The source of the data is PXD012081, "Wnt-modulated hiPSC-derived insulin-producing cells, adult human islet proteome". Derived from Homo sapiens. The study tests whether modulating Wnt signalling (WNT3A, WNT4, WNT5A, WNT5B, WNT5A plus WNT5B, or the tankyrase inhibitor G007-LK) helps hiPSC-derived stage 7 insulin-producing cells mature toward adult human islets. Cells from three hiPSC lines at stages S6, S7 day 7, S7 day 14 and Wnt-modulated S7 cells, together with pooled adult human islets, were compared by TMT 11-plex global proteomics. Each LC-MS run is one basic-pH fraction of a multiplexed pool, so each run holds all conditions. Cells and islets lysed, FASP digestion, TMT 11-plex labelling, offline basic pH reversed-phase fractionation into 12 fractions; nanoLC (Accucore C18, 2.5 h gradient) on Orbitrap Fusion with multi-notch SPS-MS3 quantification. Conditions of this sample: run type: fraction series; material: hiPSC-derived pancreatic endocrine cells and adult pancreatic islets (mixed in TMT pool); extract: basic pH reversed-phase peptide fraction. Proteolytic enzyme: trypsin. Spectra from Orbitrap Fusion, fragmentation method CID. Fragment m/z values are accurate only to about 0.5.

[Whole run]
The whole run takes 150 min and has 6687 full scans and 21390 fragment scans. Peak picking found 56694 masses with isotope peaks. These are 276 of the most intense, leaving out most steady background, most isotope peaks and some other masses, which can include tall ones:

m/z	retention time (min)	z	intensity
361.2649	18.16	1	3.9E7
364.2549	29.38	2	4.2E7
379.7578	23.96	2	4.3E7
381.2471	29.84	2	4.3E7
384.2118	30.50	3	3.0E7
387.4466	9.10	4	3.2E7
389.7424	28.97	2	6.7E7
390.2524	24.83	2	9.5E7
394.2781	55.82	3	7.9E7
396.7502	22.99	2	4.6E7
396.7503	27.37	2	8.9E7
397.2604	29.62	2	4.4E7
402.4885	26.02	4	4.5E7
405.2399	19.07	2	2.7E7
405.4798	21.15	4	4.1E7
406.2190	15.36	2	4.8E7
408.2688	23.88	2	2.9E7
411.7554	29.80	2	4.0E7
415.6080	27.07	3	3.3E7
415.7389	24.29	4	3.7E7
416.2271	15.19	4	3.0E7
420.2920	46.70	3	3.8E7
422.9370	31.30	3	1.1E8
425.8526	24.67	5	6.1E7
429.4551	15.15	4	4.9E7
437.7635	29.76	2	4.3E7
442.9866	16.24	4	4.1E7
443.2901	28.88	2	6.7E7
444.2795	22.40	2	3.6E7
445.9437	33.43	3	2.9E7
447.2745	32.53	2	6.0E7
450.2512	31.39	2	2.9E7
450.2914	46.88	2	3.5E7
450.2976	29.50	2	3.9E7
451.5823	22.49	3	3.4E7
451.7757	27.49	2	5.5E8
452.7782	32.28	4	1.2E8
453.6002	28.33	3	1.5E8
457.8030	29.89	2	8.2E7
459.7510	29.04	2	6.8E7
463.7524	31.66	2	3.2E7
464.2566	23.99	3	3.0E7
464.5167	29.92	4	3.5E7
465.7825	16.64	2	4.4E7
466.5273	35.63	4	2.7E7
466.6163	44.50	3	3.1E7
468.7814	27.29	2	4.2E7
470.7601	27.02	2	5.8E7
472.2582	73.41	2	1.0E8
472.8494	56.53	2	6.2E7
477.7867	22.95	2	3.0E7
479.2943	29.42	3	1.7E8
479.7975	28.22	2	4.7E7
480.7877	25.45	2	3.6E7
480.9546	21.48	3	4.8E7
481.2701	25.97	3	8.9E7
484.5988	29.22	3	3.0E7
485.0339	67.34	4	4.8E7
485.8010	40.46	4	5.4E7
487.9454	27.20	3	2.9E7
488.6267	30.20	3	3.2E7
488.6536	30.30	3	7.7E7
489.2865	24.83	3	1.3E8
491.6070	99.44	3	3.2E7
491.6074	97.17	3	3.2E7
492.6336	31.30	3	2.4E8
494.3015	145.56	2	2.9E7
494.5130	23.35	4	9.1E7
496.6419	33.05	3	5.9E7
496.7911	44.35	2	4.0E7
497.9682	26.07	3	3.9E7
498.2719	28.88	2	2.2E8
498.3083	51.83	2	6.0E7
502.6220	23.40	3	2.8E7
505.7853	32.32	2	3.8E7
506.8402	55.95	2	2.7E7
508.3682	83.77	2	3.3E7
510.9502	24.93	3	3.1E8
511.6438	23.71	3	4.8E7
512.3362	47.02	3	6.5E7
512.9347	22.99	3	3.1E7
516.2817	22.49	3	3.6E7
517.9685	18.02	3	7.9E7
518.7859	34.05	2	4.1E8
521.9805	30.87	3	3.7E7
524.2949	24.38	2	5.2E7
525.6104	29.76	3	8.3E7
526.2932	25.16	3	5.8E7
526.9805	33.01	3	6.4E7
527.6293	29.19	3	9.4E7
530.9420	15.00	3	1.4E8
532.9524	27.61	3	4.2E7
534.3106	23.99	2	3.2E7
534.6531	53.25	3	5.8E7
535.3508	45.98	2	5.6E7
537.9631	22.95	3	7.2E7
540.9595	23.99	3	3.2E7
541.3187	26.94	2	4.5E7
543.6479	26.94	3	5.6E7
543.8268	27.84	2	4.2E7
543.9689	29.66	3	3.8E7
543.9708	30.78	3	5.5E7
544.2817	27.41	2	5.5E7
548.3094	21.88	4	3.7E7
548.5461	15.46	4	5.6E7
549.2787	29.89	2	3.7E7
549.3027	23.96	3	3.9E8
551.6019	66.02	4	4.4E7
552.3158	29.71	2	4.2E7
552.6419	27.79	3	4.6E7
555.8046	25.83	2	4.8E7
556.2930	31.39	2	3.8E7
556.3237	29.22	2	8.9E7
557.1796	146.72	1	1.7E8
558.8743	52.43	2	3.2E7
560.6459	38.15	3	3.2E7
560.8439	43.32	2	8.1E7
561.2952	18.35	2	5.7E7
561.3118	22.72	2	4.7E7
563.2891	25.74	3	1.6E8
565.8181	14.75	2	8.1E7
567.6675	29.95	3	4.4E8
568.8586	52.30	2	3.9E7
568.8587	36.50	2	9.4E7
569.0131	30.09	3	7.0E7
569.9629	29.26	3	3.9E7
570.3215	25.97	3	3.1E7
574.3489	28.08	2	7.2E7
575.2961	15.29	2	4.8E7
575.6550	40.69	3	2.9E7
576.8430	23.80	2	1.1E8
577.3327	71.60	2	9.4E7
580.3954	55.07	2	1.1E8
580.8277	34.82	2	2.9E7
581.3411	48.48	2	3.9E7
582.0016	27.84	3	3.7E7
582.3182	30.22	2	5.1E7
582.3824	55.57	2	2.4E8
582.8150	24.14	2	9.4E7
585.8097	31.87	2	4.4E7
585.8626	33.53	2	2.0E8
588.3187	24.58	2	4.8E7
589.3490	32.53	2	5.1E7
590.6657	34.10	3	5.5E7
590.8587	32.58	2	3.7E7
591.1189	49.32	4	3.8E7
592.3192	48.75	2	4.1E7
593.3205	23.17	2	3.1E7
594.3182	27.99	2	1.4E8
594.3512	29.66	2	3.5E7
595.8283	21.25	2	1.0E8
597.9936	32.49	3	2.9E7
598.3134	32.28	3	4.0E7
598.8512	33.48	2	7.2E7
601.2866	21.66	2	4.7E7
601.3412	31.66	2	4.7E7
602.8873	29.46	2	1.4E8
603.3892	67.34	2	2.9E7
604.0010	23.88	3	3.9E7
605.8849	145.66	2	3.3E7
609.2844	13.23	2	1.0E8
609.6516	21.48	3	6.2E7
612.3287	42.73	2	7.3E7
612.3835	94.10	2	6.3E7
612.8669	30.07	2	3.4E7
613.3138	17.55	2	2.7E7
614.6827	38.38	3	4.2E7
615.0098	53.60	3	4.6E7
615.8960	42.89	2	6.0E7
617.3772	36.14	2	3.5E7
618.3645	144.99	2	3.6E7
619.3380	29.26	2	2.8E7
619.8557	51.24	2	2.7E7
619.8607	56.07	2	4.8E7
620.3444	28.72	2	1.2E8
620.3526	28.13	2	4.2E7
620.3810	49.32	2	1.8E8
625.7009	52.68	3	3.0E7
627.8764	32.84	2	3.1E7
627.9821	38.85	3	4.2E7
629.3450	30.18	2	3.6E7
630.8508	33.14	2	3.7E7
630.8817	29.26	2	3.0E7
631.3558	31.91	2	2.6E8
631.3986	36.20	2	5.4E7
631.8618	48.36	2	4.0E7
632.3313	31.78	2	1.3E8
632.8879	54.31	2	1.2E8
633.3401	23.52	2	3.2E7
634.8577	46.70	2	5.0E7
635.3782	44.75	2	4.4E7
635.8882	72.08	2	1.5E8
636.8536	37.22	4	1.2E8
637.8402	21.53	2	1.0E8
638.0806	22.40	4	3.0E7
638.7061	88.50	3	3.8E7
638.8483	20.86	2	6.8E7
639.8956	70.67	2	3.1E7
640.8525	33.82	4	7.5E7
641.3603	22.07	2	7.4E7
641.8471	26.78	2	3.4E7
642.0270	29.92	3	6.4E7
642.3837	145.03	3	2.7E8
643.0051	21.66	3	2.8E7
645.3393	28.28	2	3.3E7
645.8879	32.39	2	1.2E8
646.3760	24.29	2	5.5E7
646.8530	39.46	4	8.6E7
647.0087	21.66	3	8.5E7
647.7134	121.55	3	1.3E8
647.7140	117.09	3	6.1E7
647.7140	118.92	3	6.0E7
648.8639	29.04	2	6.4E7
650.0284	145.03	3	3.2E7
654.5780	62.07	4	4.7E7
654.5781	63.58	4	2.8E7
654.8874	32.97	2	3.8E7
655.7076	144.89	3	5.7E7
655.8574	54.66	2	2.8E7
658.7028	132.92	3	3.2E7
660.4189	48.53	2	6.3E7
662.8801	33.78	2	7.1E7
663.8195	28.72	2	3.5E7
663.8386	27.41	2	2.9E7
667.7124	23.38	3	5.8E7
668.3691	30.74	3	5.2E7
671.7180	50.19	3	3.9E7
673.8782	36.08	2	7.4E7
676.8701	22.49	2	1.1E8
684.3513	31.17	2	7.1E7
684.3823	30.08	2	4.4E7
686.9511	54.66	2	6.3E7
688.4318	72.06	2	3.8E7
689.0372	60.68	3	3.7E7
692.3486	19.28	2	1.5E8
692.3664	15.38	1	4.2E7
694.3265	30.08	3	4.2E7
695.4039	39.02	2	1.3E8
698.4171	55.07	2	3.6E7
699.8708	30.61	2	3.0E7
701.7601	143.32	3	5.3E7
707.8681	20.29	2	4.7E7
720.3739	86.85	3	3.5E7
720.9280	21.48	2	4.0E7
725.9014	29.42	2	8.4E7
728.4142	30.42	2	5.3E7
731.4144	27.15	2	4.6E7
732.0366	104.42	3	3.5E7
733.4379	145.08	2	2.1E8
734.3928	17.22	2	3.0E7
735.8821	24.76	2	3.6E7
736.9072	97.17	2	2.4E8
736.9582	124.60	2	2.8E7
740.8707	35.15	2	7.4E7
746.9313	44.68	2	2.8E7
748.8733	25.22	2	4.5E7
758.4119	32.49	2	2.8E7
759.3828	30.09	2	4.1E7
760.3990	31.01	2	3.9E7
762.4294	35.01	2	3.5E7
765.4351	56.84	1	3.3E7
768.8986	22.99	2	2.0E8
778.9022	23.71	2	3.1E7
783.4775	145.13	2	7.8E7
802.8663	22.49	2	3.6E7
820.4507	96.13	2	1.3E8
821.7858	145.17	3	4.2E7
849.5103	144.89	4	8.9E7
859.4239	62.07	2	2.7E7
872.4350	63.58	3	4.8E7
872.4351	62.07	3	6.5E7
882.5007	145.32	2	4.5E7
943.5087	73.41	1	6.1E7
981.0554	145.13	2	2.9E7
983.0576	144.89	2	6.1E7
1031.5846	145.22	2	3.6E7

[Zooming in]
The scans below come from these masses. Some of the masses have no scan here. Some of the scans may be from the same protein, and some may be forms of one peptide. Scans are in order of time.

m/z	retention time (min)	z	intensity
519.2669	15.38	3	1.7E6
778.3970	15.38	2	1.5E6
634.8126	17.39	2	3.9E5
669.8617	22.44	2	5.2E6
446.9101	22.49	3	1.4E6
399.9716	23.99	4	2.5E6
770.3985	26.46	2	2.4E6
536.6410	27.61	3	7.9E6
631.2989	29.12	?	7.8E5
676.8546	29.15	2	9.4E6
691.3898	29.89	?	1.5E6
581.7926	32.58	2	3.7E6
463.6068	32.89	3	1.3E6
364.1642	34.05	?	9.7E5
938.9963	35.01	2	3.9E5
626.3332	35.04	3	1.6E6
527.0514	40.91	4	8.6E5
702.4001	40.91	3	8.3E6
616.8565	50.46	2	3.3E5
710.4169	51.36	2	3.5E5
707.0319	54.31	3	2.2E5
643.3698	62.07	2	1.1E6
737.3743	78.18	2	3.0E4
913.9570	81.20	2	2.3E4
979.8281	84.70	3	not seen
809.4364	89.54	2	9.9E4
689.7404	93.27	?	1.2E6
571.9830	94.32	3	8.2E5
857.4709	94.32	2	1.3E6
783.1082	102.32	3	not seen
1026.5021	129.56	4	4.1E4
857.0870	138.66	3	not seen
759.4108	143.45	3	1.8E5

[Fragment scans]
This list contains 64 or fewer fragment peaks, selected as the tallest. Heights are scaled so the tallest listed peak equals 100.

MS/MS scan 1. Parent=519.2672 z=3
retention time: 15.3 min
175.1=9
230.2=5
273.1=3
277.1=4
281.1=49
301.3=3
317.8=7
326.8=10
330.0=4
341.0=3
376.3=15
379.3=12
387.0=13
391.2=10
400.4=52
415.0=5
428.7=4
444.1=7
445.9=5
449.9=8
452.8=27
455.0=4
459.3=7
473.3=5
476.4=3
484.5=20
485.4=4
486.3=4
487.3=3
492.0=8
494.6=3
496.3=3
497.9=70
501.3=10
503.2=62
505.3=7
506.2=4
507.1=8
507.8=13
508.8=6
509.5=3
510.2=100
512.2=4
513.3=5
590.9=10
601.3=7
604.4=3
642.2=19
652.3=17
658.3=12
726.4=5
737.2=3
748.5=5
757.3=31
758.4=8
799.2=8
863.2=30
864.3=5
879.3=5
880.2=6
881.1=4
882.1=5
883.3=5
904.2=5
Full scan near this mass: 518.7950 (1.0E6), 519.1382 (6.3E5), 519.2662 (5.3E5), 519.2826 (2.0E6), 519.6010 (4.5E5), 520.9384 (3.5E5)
Top hit: (tmt)-AQNDVM(ox)EM(ox)K(tmt), probability 98%
Protein: B-cell receptor-associated protein 29 (BCAP29, Q9UHQ4)
Assigned peaks: [(273.1, "a1"), (326.8, "y3²⁺"), (376.3, "y1"), (379.3, "b5²⁺"), (391.2, "y4-H2O²⁺"), (400.4, "y4²⁺"), (452.8, "b6²⁺"), (590.9, "b8²⁺"), (652.3, "y3"), (658.3, "b4"), (757.3, "b5"), (758.4, "b5 13C"), (799.2, "y4"), (904.2, "b6")]

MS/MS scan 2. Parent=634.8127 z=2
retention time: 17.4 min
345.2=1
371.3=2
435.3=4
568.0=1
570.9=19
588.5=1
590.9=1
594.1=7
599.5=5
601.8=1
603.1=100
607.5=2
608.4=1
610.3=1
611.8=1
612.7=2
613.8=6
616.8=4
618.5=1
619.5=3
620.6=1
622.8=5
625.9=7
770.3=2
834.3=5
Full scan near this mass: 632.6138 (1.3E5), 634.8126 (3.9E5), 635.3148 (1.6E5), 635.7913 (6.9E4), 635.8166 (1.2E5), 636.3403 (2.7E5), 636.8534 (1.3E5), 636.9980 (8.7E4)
Top hit: (tmt)-DQM(ox)VDIM(ox)R, probability 90%
Protein: Serine-protein kinase ATM (ATM, Q13315)
Assigned peaks: [(435.3, "y3"), (603.1, "b3-NH3"), (625.9, "parent-H2O²⁺"), (834.3, "b5")]

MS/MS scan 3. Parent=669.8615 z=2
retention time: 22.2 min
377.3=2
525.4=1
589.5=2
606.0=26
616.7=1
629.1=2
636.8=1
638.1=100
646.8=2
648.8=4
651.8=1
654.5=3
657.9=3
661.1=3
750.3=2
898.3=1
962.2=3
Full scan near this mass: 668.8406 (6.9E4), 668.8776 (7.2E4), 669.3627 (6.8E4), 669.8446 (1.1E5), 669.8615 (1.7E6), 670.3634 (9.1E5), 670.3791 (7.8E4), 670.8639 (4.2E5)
Top hit: (tmt)-M(ox)PDM(ox)NIK(tmt), probability 90%
Protein: Neuroblast differentiation-associated protein AHNAK (AHNAK, Q09666)
Assigned peaks: [(661.1, "parent-H2O²⁺"), (750.3, "y4")]

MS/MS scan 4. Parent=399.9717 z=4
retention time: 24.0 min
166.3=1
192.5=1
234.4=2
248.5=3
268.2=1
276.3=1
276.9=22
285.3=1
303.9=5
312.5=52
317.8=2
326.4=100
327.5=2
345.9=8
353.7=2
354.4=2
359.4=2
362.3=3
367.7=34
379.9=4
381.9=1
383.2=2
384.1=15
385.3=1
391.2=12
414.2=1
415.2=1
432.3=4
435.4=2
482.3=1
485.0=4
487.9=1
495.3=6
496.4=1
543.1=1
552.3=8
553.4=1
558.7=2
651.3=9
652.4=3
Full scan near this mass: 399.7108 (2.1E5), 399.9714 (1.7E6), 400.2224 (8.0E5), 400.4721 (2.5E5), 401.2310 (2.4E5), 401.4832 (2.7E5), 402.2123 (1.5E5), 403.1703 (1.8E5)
Top hit: (tmt)-AGHQVM(ox)VFVHAR, probability 98%
Protein: Activating signal cointegrator 1 complex subunit 3 (ASCC3, Q8N3C0)
Assigned peaks: [(312.5, "b4²⁺"), (383.2, "y3"), (485.0, "b7²⁺"), (495.3, "b3"), (496.4, "b3 13C")]

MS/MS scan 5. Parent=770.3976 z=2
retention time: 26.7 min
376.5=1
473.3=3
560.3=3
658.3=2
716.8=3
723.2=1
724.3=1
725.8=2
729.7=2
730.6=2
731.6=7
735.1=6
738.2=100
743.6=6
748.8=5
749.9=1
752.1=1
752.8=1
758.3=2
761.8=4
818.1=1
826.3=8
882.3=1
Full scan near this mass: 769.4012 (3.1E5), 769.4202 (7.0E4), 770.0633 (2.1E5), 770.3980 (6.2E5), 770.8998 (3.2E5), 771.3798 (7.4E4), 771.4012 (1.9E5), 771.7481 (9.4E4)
Top hit: (tmt)-AQNDVM(ox)EMK(tmt), probability 35% / (tmt)-AQNDVMEM(ox)K(tmt), probability 20% / (tmt)-PDTDFGGNMK(tmt), probability 20%
Protein: B-cell receptor-associated protein 29 (BCAP29, Q9UHQ4), if the peptide is right
Assigned peaks (best match): [(658.3, "b4")]

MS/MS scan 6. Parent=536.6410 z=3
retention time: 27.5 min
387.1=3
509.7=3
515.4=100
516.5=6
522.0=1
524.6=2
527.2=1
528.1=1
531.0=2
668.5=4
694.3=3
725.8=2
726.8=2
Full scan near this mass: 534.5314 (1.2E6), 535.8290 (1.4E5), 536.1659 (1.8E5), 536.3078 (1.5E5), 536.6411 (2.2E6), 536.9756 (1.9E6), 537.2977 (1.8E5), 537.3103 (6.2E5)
Top hit: (tmt)-K(tmt)GM(ox)VAAWSQR, probability 60%
Protein: Ribosyldihydronicotinamide dehydrogenase [quinone] (NQO2, P16083), if the peptide is right
Assigned peaks: [(531.0, "parent-H2O³⁺")]

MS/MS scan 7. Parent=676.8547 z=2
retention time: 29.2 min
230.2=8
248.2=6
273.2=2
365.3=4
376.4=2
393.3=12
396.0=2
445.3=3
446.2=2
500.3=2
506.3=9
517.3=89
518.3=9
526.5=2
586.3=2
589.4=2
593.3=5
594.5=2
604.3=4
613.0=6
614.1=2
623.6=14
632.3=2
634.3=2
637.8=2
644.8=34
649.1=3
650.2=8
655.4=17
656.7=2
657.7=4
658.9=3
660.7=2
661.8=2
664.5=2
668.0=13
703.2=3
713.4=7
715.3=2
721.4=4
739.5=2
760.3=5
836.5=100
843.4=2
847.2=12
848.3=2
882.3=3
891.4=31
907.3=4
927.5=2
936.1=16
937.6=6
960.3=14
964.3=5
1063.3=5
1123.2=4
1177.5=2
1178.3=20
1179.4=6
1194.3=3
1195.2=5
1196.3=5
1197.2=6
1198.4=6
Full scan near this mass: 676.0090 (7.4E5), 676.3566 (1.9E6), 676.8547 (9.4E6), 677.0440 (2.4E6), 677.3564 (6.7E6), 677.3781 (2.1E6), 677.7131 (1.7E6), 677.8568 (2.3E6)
Top hit: (tmt)-YLSGADAGVDR, probability 99%
Protein: BUD13 homolog (BUD13, Q9BRD0)
Assigned peaks: [(365.3, "a1"), (393.3, "b1"), (506.3, "b2"), (517.3, "y5"), (518.3, "y5 13C"), (593.3, "b3"), (594.5, "b3 13C"), (650.2, "b4"), (668.0, "parent-H2O²⁺"), (721.4, "b5"), (760.3, "y8"), (836.5, "b6"), (847.2, "y9"), (848.3, "y9 13C"), (907.3, "b7"), (960.3, "y10"), (964.3, "b8"), (1063.3, "b9"), (1178.3, "b10"), (1179.4, "b10 13C")]

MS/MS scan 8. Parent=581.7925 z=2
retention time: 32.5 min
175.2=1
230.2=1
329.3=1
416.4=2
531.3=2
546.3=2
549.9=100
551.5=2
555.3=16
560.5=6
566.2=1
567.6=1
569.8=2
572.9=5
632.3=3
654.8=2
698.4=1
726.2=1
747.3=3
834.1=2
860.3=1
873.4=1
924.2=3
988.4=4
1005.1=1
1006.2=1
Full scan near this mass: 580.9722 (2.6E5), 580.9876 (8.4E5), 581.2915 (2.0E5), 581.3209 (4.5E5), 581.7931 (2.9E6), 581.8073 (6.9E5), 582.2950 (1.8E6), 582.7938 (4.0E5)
Top hit: (tmt)-VFSYM(ox)DR, probability 85%
Protein: Antigen peptide transporter 2 (TAP2, Q03519)
Assigned peaks: [(572.9, "parent-H2O²⁺"), (873.4, "b5"), (988.4, "b6")]

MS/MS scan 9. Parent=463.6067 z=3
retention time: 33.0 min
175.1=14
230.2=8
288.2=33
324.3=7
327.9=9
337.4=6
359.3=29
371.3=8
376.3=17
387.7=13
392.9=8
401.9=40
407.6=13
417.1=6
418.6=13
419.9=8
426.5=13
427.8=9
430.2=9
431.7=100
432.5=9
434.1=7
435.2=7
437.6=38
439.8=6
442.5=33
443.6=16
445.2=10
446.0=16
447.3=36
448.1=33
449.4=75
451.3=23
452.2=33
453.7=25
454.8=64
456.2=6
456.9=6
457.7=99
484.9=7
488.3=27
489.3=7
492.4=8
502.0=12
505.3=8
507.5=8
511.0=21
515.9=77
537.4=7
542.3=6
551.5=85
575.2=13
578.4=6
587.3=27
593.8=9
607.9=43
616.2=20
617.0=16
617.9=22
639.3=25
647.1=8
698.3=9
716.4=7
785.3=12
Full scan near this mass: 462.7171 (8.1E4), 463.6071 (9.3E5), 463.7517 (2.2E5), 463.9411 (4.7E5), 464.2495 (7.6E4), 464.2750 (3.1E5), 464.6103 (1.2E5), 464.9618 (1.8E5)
Top hit: (tmt)-RLSSEVEALR, probability 99%
Protein: Desmoplakin (DSP, P15924)
Assigned peaks: [(175.1, "y1"), (288.2, "y2"), (337.4, "b4²⁺"), (359.3, "y3"), (401.9, "b5²⁺"), (442.5, "b6-H2O²⁺"), (446.0, "y8²⁺"), (451.3, "b6²⁺"), (457.7, "parent-H2O³⁺"), (488.3, "y4"), (489.3, "y4 13C"), (515.9, "b7²⁺"), (542.3, "b8-H2O²⁺"), (551.5, "b8²⁺"), (587.3, "y5"), (607.9, "b9²⁺"), (716.4, "y6")]

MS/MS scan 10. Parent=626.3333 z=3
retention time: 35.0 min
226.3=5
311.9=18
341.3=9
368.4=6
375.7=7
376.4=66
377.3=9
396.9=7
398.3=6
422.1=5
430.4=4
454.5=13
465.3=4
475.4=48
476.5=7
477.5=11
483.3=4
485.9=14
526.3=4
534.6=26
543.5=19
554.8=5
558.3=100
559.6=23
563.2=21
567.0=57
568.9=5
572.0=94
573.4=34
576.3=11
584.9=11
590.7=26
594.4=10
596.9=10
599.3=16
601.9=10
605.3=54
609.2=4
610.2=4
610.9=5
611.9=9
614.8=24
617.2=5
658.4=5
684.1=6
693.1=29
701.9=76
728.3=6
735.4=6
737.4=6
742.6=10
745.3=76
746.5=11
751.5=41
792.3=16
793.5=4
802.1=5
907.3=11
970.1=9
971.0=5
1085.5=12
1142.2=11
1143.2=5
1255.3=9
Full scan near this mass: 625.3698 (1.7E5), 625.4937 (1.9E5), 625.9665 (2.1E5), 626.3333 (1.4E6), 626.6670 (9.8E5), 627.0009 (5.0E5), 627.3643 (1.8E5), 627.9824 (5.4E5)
Top hit: (tmt)-ASQDNPQDGIM(ox)VK(tmt), probability 99%
Protein: Serine-protein kinase ATM (ATM, Q13315)
Assigned peaks: [(311.9, "y3²⁺"), (368.4, "y4²⁺"), (376.4, "y1"), (377.3, "y1 13C"), (396.9, "y5²⁺"), (454.5, "y6²⁺"), (475.4, "y2"), (476.5, "y2 13C"), (485.9, "b7²⁺"), (543.5, "b8²⁺"), (567.0, "y8²⁺"), (572.0, "b9²⁺"), (605.3, "y3-NH3"), (614.8, "y9-H2O²⁺"), (693.1, "b11-H2O²⁺"), (701.9, "b11²⁺"), (728.3, "b5-NH3"), (735.4, "y4"), (742.6, "b12-H2O²⁺"), (745.3, "b5 or y11²⁺"), (751.5, "b12²⁺"), (792.3, "y5"), (793.5, "y5 13C"), (907.3, "y6"), (1085.5, "b8"), (1255.3, "b10")]

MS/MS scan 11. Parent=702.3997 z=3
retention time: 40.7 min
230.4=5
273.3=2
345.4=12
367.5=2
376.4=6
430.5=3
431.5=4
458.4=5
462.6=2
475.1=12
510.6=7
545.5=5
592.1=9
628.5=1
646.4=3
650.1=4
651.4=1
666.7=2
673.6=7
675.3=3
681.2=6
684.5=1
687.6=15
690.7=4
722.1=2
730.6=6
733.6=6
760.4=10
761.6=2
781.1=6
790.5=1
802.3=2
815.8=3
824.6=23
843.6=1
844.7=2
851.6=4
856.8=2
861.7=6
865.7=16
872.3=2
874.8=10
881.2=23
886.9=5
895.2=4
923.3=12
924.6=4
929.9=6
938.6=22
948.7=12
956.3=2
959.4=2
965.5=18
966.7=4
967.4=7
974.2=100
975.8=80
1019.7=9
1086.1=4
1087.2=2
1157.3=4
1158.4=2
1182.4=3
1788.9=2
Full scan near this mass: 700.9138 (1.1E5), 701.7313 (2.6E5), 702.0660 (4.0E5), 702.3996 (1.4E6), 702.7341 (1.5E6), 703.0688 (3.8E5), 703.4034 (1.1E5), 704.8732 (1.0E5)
Top hit: (tmt)-DISTNYYASQK(tmt)K(tmt), probability 99%
Protein: Endoplasmin (HSP90B1, P14625)
Assigned peaks: [(345.4, "b1"), (376.4, "y1"), (430.5, "a2"), (431.5, "y3²⁺"), (458.4, "b2"), (475.1, "y4²⁺"), (510.6, "y5²⁺"), (545.5, "b3"), (592.1, "y6²⁺"), (646.4, "b4"), (673.6, "y7²⁺"), (730.6, "y8²⁺"), (733.6, "y2"), (760.4, "b5"), (761.6, "b5 13C"), (781.1, "y9²⁺"), (824.6, "y10²⁺"), (861.7, "y3"), (865.7, "b11²⁺"), (872.3, "y11-H2O²⁺"), (881.2, "y11²⁺"), (923.3, "b6"), (948.7, "y4"), (1019.7, "y5")]

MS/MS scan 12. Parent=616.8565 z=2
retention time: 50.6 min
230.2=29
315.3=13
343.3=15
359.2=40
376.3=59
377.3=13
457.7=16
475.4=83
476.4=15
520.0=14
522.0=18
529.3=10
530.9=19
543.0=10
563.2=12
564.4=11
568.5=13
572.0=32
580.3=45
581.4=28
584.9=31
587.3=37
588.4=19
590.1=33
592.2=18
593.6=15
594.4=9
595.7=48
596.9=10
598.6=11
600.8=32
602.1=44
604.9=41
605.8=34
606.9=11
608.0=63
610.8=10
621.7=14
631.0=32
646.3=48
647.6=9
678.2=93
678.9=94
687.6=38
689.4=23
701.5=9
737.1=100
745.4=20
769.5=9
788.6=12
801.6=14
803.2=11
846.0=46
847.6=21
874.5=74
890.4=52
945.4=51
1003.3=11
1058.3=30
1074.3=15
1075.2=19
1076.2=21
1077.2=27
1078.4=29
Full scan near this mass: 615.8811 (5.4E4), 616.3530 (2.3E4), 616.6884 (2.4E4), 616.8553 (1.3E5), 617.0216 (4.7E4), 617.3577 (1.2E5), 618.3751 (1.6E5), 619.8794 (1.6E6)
Top hit: (tmt)-LSSEVEALR, probability 99%
Protein: Desmoplakin (DSP, P15924)
Assigned peaks: [(315.3, "a1"), (343.3, "b1"), (359.2, "y3"), (587.3, "y5"), (588.4, "y5 13C"), (608.0, "parent-H2O²⁺"), (646.3, "b4"), (745.4, "b5"), (874.5, "b6"), (890.4, "y8"), (945.4, "b7")]

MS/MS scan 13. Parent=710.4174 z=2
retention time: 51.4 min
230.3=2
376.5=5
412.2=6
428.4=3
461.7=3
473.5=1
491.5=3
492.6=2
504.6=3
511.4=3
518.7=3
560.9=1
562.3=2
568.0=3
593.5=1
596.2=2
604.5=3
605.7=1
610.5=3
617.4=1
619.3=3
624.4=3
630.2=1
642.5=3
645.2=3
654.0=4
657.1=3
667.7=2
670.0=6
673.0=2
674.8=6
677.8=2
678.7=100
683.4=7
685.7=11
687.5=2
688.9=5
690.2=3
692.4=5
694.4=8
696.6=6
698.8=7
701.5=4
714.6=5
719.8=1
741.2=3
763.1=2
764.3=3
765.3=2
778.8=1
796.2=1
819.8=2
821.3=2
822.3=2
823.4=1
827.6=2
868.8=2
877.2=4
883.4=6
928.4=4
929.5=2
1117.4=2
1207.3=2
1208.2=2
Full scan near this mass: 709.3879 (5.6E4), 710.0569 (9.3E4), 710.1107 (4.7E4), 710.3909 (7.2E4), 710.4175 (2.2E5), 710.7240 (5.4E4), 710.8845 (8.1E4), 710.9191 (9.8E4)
Top hit: (tmt)-M(ox)DTLPIQK(tmt), probability 90%
Protein: Metalloendopeptidase OMA1, mitochondrial (OMA1, Q96E52)
Assigned peaks: [(376.5, "y1"), (504.6, "y2"), (696.6, "y4-H2O"), (701.5, "parent-H2O²⁺"), (714.6, "y4")]

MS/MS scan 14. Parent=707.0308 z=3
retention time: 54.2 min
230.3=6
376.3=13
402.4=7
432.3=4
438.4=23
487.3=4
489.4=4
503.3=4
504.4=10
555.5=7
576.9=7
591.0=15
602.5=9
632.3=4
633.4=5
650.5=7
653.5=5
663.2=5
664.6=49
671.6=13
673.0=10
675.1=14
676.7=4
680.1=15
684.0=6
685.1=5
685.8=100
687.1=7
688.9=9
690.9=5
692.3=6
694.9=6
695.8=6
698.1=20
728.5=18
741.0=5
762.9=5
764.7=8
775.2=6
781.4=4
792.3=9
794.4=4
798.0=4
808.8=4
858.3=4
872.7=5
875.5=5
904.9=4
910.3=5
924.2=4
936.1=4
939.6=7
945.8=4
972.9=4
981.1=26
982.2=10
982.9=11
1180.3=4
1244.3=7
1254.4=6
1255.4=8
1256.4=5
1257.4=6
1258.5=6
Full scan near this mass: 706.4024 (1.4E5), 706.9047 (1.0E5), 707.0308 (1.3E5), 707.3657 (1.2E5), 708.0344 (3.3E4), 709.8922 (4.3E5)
Top hit: (tmt)-YRPNDFSAFQC(cam)QK(tmt), probability 99%
Protein: Serine-protein kinase ATM (ATM, Q13315)
Assigned peaks: [(376.3, "y1"), (438.4, "b5²⁺"), (487.3, "y2-NH3"), (504.4, "y2"), (555.5, "b7²⁺"), (591.0, "b8²⁺"), (664.6, "b9²⁺"), (671.6, "y9-H2O²⁺"), (728.5, "b10²⁺ or y10-H2O²⁺"), (875.5, "b5"), (939.6, "y5")]

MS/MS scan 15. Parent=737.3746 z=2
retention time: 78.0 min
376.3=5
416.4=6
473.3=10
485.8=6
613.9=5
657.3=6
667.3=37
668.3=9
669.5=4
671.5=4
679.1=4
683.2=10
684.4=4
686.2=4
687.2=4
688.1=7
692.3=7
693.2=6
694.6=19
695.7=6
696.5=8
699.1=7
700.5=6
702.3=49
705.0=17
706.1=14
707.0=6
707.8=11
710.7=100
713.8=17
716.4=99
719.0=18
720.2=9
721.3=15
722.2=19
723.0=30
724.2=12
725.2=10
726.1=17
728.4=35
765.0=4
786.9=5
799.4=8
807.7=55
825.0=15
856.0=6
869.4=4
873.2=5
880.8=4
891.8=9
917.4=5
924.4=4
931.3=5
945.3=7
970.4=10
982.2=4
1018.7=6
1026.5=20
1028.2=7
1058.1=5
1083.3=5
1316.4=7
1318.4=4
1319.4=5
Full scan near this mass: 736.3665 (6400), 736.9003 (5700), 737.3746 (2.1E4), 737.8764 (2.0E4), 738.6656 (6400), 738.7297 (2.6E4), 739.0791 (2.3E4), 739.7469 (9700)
Top hit: (tmt)-GELYDYISER, probability 99%
Protein: NUAK family SNF1-like kinase 1 (NUAK1, O60285)
Assigned peaks: [(416.4, "b2"), (473.3, "y7²⁺"), (667.3, "y5"), (668.3, "y5 13C"), (692.3, "b4"), (728.4, "parent-H2O²⁺"), (807.7, "b5"), (945.3, "y7"), (970.4, "b6")]

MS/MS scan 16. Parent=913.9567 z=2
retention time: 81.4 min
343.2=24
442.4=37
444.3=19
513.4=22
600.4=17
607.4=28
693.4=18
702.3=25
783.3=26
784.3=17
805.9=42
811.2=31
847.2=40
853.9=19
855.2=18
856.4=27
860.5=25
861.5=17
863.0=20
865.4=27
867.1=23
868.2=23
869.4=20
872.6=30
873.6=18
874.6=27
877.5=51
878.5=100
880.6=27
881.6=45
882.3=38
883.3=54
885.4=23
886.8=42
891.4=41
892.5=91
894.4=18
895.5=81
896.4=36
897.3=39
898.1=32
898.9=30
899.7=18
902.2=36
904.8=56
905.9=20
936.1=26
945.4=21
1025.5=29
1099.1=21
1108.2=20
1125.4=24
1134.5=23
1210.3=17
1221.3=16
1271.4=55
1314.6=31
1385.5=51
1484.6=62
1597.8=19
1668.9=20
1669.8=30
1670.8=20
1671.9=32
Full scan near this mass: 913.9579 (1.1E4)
Top hit: (tmt)-LVASQYGWSGNMER, probability 99%
Protein: Endoplasmin (HSP90B1, P14625) (or a close relative)
Assigned peaks: [(343.2, "b1"), (442.4, "b2"), (513.4, "b3"), (600.4, "b4"), (693.4, "y6 or y12²⁺"), (874.6, "b6-NH3"), (891.4, "b6"), (904.8, "parent-H2O²⁺"), (936.1, "y8"), (1134.5, "b8"), (1314.6, "y11"), (1385.5, "y12"), (1484.6, "y13")]

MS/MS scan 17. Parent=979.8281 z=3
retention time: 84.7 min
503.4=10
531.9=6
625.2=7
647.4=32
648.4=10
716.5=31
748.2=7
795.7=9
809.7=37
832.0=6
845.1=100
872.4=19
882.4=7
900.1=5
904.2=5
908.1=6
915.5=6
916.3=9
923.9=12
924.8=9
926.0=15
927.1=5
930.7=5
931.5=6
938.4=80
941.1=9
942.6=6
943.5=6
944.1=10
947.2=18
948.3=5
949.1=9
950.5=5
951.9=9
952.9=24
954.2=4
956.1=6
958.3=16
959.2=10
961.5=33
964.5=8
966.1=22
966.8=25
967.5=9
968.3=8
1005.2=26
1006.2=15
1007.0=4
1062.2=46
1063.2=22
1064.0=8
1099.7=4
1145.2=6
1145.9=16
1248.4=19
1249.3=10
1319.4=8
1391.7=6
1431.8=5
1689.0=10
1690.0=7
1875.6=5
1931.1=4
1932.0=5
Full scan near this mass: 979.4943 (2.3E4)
Top hit: (tmt)-K(tmt)GGPGSEC(cam)AEWAWGPC(cam)TPSSK(tmt) picked at isotope +1, probability 90%
Assigned peaks: [(503.4, "y7²⁺"), (647.4, "y4"), (648.4, "y4 13C"), (716.5, "b10²⁺"), (748.2, "y5"), (809.7, "b11²⁺"), (845.1, "b12²⁺"), (908.1, "y6"), (938.4, "b13²⁺"), (942.6, "b6"), (966.8, "b14²⁺"), (1005.2, "y7"), (1006.2, "y7 13C"), (1062.2, "y8"), (1063.2, "y8 13C"), (1145.9, "b17²⁺"), (1248.4, "y9"), (1249.3, "y9 13C"), (1319.4, "y10")]

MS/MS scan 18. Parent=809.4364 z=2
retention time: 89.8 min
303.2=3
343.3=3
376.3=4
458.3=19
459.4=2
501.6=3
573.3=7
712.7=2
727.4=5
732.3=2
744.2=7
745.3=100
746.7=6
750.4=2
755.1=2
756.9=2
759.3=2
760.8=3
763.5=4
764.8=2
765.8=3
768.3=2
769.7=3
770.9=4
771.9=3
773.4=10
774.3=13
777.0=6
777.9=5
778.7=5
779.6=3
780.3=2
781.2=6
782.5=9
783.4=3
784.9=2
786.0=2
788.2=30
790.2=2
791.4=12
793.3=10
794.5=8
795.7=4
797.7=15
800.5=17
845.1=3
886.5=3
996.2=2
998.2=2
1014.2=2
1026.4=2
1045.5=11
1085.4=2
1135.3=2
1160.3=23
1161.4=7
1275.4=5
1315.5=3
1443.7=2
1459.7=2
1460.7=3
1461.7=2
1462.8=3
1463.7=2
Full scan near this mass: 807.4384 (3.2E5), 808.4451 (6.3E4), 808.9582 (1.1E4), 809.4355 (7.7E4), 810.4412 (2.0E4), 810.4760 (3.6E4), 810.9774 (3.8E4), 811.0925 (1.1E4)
Top hit: (tmt)-LN(deam)DSILQATEQR, probability 99%
Protein: Desmoplakin (DSP, P15924)
Assigned peaks: [(303.2, "y2"), (343.3, "b1"), (458.3, "b2"), (459.4, "b2 13C"), (573.3, "b3"), (732.3, "y6"), (745.3, "a5"), (773.4, "b5"), (800.5, "parent-H2O²⁺"), (886.5, "b6"), (1045.5, "y9"), (1160.3, "y10"), (1161.4, "y10 13C"), (1315.5, "b10"), (1443.7, "b11")]

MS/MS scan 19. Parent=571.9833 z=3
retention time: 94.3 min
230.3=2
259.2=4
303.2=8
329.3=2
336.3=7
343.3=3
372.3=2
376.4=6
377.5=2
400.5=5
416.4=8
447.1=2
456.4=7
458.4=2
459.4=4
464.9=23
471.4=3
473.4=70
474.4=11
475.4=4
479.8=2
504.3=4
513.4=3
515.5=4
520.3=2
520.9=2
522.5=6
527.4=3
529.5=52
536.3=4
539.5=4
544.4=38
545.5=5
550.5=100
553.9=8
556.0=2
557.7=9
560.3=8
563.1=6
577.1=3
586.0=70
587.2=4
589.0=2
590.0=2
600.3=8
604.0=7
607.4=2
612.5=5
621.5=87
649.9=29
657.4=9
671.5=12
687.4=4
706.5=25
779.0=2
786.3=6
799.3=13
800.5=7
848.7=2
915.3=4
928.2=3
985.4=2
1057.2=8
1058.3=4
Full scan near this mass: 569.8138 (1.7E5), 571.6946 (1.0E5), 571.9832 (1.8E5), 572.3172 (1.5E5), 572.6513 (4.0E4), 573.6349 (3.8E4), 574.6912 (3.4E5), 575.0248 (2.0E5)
Top hit: (tmt)-LQEAQEELAGLQR, probability 99%
Protein: CAP-Gly domain-containing linker protein 2 (CLIP2, Q9UDT6)
Assigned peaks: [(303.2, "y2"), (329.3, "y6²⁺"), (343.3, "b1"), (416.4, "y3"), (458.4, "y8²⁺"), (464.9, "b6²⁺"), (471.4, "b2"), (473.4, "y4"), (474.4, "y4 13C"), (527.4, "y5-NH3"), (529.5, "b7²⁺"), (544.4, "y5"), (545.5, "y5 13C"), (557.7, "y10²⁺"), (586.0, "b8²⁺"), (621.5, "b9²⁺"), (649.9, "b10²⁺"), (657.4, "y6"), (671.5, "b4"), (706.5, "b11²⁺")]

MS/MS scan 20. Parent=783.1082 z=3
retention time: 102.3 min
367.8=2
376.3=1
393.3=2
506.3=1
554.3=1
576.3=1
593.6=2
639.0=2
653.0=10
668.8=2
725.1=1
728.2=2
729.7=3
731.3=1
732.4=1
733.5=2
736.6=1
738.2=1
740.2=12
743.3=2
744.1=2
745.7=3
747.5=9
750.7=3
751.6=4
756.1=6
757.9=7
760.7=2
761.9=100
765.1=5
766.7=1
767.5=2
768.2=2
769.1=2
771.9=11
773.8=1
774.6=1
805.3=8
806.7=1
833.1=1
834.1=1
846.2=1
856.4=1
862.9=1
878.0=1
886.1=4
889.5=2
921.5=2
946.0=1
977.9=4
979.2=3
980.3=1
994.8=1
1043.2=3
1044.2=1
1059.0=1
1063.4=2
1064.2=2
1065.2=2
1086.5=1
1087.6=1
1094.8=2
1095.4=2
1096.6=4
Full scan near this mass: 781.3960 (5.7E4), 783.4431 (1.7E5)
Top hit: (tmt)-YISPDAAK(tmt)PIPITEAM(ox)R, probability 99%
Protein: A-kinase anchor protein 10, mitochondrial (AKAP10, O43572)
Assigned peaks: [(653.0, "b8²⁺"), (757.9, "b10²⁺"), (771.9, "y12²⁺"), (805.3, "b5")]

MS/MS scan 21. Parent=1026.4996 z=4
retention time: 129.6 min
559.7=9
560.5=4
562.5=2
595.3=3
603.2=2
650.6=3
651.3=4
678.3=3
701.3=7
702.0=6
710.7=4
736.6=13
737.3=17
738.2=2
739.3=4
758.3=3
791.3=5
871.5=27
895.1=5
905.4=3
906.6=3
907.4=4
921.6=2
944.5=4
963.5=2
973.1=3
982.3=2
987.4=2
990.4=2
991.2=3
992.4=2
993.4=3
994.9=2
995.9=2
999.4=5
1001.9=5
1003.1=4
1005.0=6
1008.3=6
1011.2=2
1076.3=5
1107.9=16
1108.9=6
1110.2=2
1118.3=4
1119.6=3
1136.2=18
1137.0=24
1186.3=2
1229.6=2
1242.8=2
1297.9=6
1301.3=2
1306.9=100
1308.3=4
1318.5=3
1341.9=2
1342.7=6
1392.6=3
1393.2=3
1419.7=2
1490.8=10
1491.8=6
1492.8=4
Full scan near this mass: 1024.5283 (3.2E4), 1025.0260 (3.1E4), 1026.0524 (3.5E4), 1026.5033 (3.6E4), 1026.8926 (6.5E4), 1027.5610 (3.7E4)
Top hit: (tmt)-GDEFLGGN(deam)VSLTAPGSVGPPDESHPGSSDSSASQSSVK(tmt), probability 40% / (tmt)-GDEFLGGNVSLTAPGSVGPPDESHPGSSDSSASQSSVK(tmt) picked at isotope +1, probability 30% / (tmt)-GDEFLGGNVSLTAPGSVGPPDESHPGSSDSSASQ(deam)SSVK(tmt), probability 10%
Protein: A-kinase anchor protein 10, mitochondrial (AKAP10, O43572), if the peptide is right
Assigned peaks (best match): [(562.5, "y3"), (678.3, "b4"), (871.5, "y25³⁺"), (905.4, "b7"), (1107.9, "y20²⁺"), (1119.6, "b9"), (1229.6, "y23²⁺"), (1306.9, "y25²⁺")]

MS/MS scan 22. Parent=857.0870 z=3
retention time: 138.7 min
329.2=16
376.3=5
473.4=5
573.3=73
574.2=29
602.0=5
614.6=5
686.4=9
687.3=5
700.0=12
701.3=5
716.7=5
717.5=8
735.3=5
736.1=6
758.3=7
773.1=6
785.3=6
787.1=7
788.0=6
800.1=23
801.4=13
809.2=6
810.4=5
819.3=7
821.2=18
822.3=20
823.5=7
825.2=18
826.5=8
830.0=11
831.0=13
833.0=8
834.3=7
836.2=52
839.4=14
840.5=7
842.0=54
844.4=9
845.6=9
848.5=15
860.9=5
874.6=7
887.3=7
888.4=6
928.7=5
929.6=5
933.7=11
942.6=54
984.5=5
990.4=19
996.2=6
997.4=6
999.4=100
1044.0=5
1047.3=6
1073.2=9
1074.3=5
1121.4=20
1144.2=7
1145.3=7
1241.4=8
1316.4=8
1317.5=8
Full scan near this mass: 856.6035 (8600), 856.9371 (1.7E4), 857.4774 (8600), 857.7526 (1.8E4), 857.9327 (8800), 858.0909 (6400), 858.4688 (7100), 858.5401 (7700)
Top hit: (tmt)-ELNDVSGEATAQEM(ox)YLPFPGR, probability 99%
Protein: Protein TASOR 2 (TASOR2, Q5VWN6)
Assigned peaks: [(329.2, "y3"), (573.3, "y5"), (574.2, "y5 13C"), (686.4, "y6"), (687.3, "y6 13C"), (701.3, "b4"), (842.0, "y15²⁺"), (860.9, "b14²⁺"), (933.7, "b15-H2O²⁺"), (942.6, "b15²⁺"), (999.4, "b16²⁺"), (1121.4, "b18²⁺")]

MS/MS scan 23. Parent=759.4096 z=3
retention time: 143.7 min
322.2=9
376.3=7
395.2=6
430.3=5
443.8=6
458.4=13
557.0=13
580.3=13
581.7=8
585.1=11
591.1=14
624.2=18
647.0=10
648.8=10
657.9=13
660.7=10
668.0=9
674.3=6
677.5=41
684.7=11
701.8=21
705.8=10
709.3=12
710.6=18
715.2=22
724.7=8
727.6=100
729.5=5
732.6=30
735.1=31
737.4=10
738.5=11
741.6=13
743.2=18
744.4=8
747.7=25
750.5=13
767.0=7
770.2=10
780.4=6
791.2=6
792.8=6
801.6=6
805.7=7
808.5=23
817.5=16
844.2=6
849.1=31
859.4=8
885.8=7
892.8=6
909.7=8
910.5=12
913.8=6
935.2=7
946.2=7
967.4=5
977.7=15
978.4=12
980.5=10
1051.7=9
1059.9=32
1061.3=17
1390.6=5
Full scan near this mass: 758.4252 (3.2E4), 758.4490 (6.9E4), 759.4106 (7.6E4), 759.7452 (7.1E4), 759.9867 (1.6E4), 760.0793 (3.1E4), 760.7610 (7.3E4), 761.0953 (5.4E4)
Top hit: (tmt)-LDAK(tmt)PELQDLDEEFR, probability 99%
Protein: WASH complex subunit 5 (WASHC5, Q12768)
Assigned peaks: [(322.2, "y2"), (430.3, "a2"), (443.8, "b4²⁺"), (458.4, "b2"), (557.0, "b6²⁺"), (580.3, "y4"), (677.5, "b8²⁺"), (735.1, "b9²⁺"), (808.5, "y6"), (849.1, "b11²⁺"), (910.5, "y13²⁺"), (913.8, "b12²⁺"), (978.4, "b13²⁺"), (1051.7, "y8 or b14²⁺"), (1390.6, "y11")]

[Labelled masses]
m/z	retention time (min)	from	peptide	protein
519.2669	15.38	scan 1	(tmt)-AQNDVM(ox)EM(ox)K(tmt)	BCAP29
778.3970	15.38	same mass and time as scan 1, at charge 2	(tmt)-AQNDVM(ox)EM(ox)K(tmt)	BCAP29
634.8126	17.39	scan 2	(tmt)-DQM(ox)VDIM(ox)R	ATM
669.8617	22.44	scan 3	(tmt)-M(ox)PDM(ox)NIK(tmt)	AHNAK
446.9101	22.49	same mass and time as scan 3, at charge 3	(tmt)-M(ox)PDM(ox)NIK(tmt)	AHNAK
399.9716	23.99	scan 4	(tmt)-AGHQVM(ox)VFVHAR	ASCC3
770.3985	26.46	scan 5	(tmt)-AQNDVM(ox)EMK(tmt) (only a guess)	BCAP29, if the peptide is right
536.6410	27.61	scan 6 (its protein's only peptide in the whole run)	(tmt)-K(tmt)GM(ox)VAAWSQR (uncertain)	NQO2, if the peptide is right (rests on one peptide)
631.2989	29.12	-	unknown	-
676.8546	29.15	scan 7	(tmt)-YLSGADAGVDR	BUD13
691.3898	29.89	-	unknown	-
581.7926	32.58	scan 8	(tmt)-VFSYM(ox)DR	TAP2
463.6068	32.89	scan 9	(tmt)-RLSSEVEALR	DSP
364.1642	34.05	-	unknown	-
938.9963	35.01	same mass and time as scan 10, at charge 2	(tmt)-ASQDNPQDGIM(ox)VK(tmt)	ATM
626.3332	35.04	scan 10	(tmt)-ASQDNPQDGIM(ox)VK(tmt)	ATM
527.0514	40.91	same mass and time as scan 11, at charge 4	(tmt)-DISTNYYASQK(tmt)K(tmt)	HSP90B1
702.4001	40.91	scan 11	(tmt)-DISTNYYASQK(tmt)K(tmt)	HSP90B1
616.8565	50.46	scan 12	(tmt)-LSSEVEALR	DSP
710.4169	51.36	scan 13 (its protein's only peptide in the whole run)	(tmt)-M(ox)DTLPIQK(tmt)	OMA1 (rests on one peptide)
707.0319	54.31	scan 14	(tmt)-YRPNDFSAFQC(cam)QK(tmt)	ATM
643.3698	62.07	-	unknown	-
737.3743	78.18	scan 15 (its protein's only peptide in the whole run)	(tmt)-GELYDYISER	NUAK1 (rests on one peptide)
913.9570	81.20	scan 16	(tmt)-LVASQYGWSGNMER	HSP90B1 (or a close relative)
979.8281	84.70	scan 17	(tmt)-K(tmt)GGPGSEC(cam)AEWAWGPC(cam)TPSSK(tmt) picked at isotope +1	-
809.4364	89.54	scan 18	(tmt)-LN(deam)DSILQATEQR	DSP
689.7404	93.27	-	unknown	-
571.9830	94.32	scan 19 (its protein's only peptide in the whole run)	(tmt)-LQEAQEELAGLQR	CLIP2 (rests on one peptide)
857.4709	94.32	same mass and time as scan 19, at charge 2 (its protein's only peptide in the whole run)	(tmt)-LQEAQEELAGLQR	CLIP2 (rests on one peptide)
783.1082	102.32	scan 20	(tmt)-YISPDAAK(tmt)PIPITEAM(ox)R	AKAP10
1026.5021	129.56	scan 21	(tmt)-GDEFLGGN(deam)VSLTAPGSVGPPDESHPGSSDSSASQSSVK(tmt) (only a guess)	AKAP10, if the peptide is right
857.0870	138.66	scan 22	(tmt)-ELNDVSGEATAQEM(ox)YLPFPGR	TASOR2
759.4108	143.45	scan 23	(tmt)-LDAK(tmt)PELQDLDEEFR	WASHC5

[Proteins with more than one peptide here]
- Scans 2, 10 and 14: 3 peptides of Serine-protein kinase ATM (ATM, Q13315). These scans cover residues 1626-1646 and 2791-2803 of its 3056 residues.
- Scans 9, 12 and 18: 3 peptides of Desmoplakin (DSP, P15924). These scans cover residues 1256-1267 and 1656-1665 of its 2871 residues.
- Scans 11 and 16: 2 peptides of Endoplasmin (HSP90B1, P14625). These scans cover residues 647-660 and 672-683 of its 803 residues. 1 of the peptides could also come from a close relative.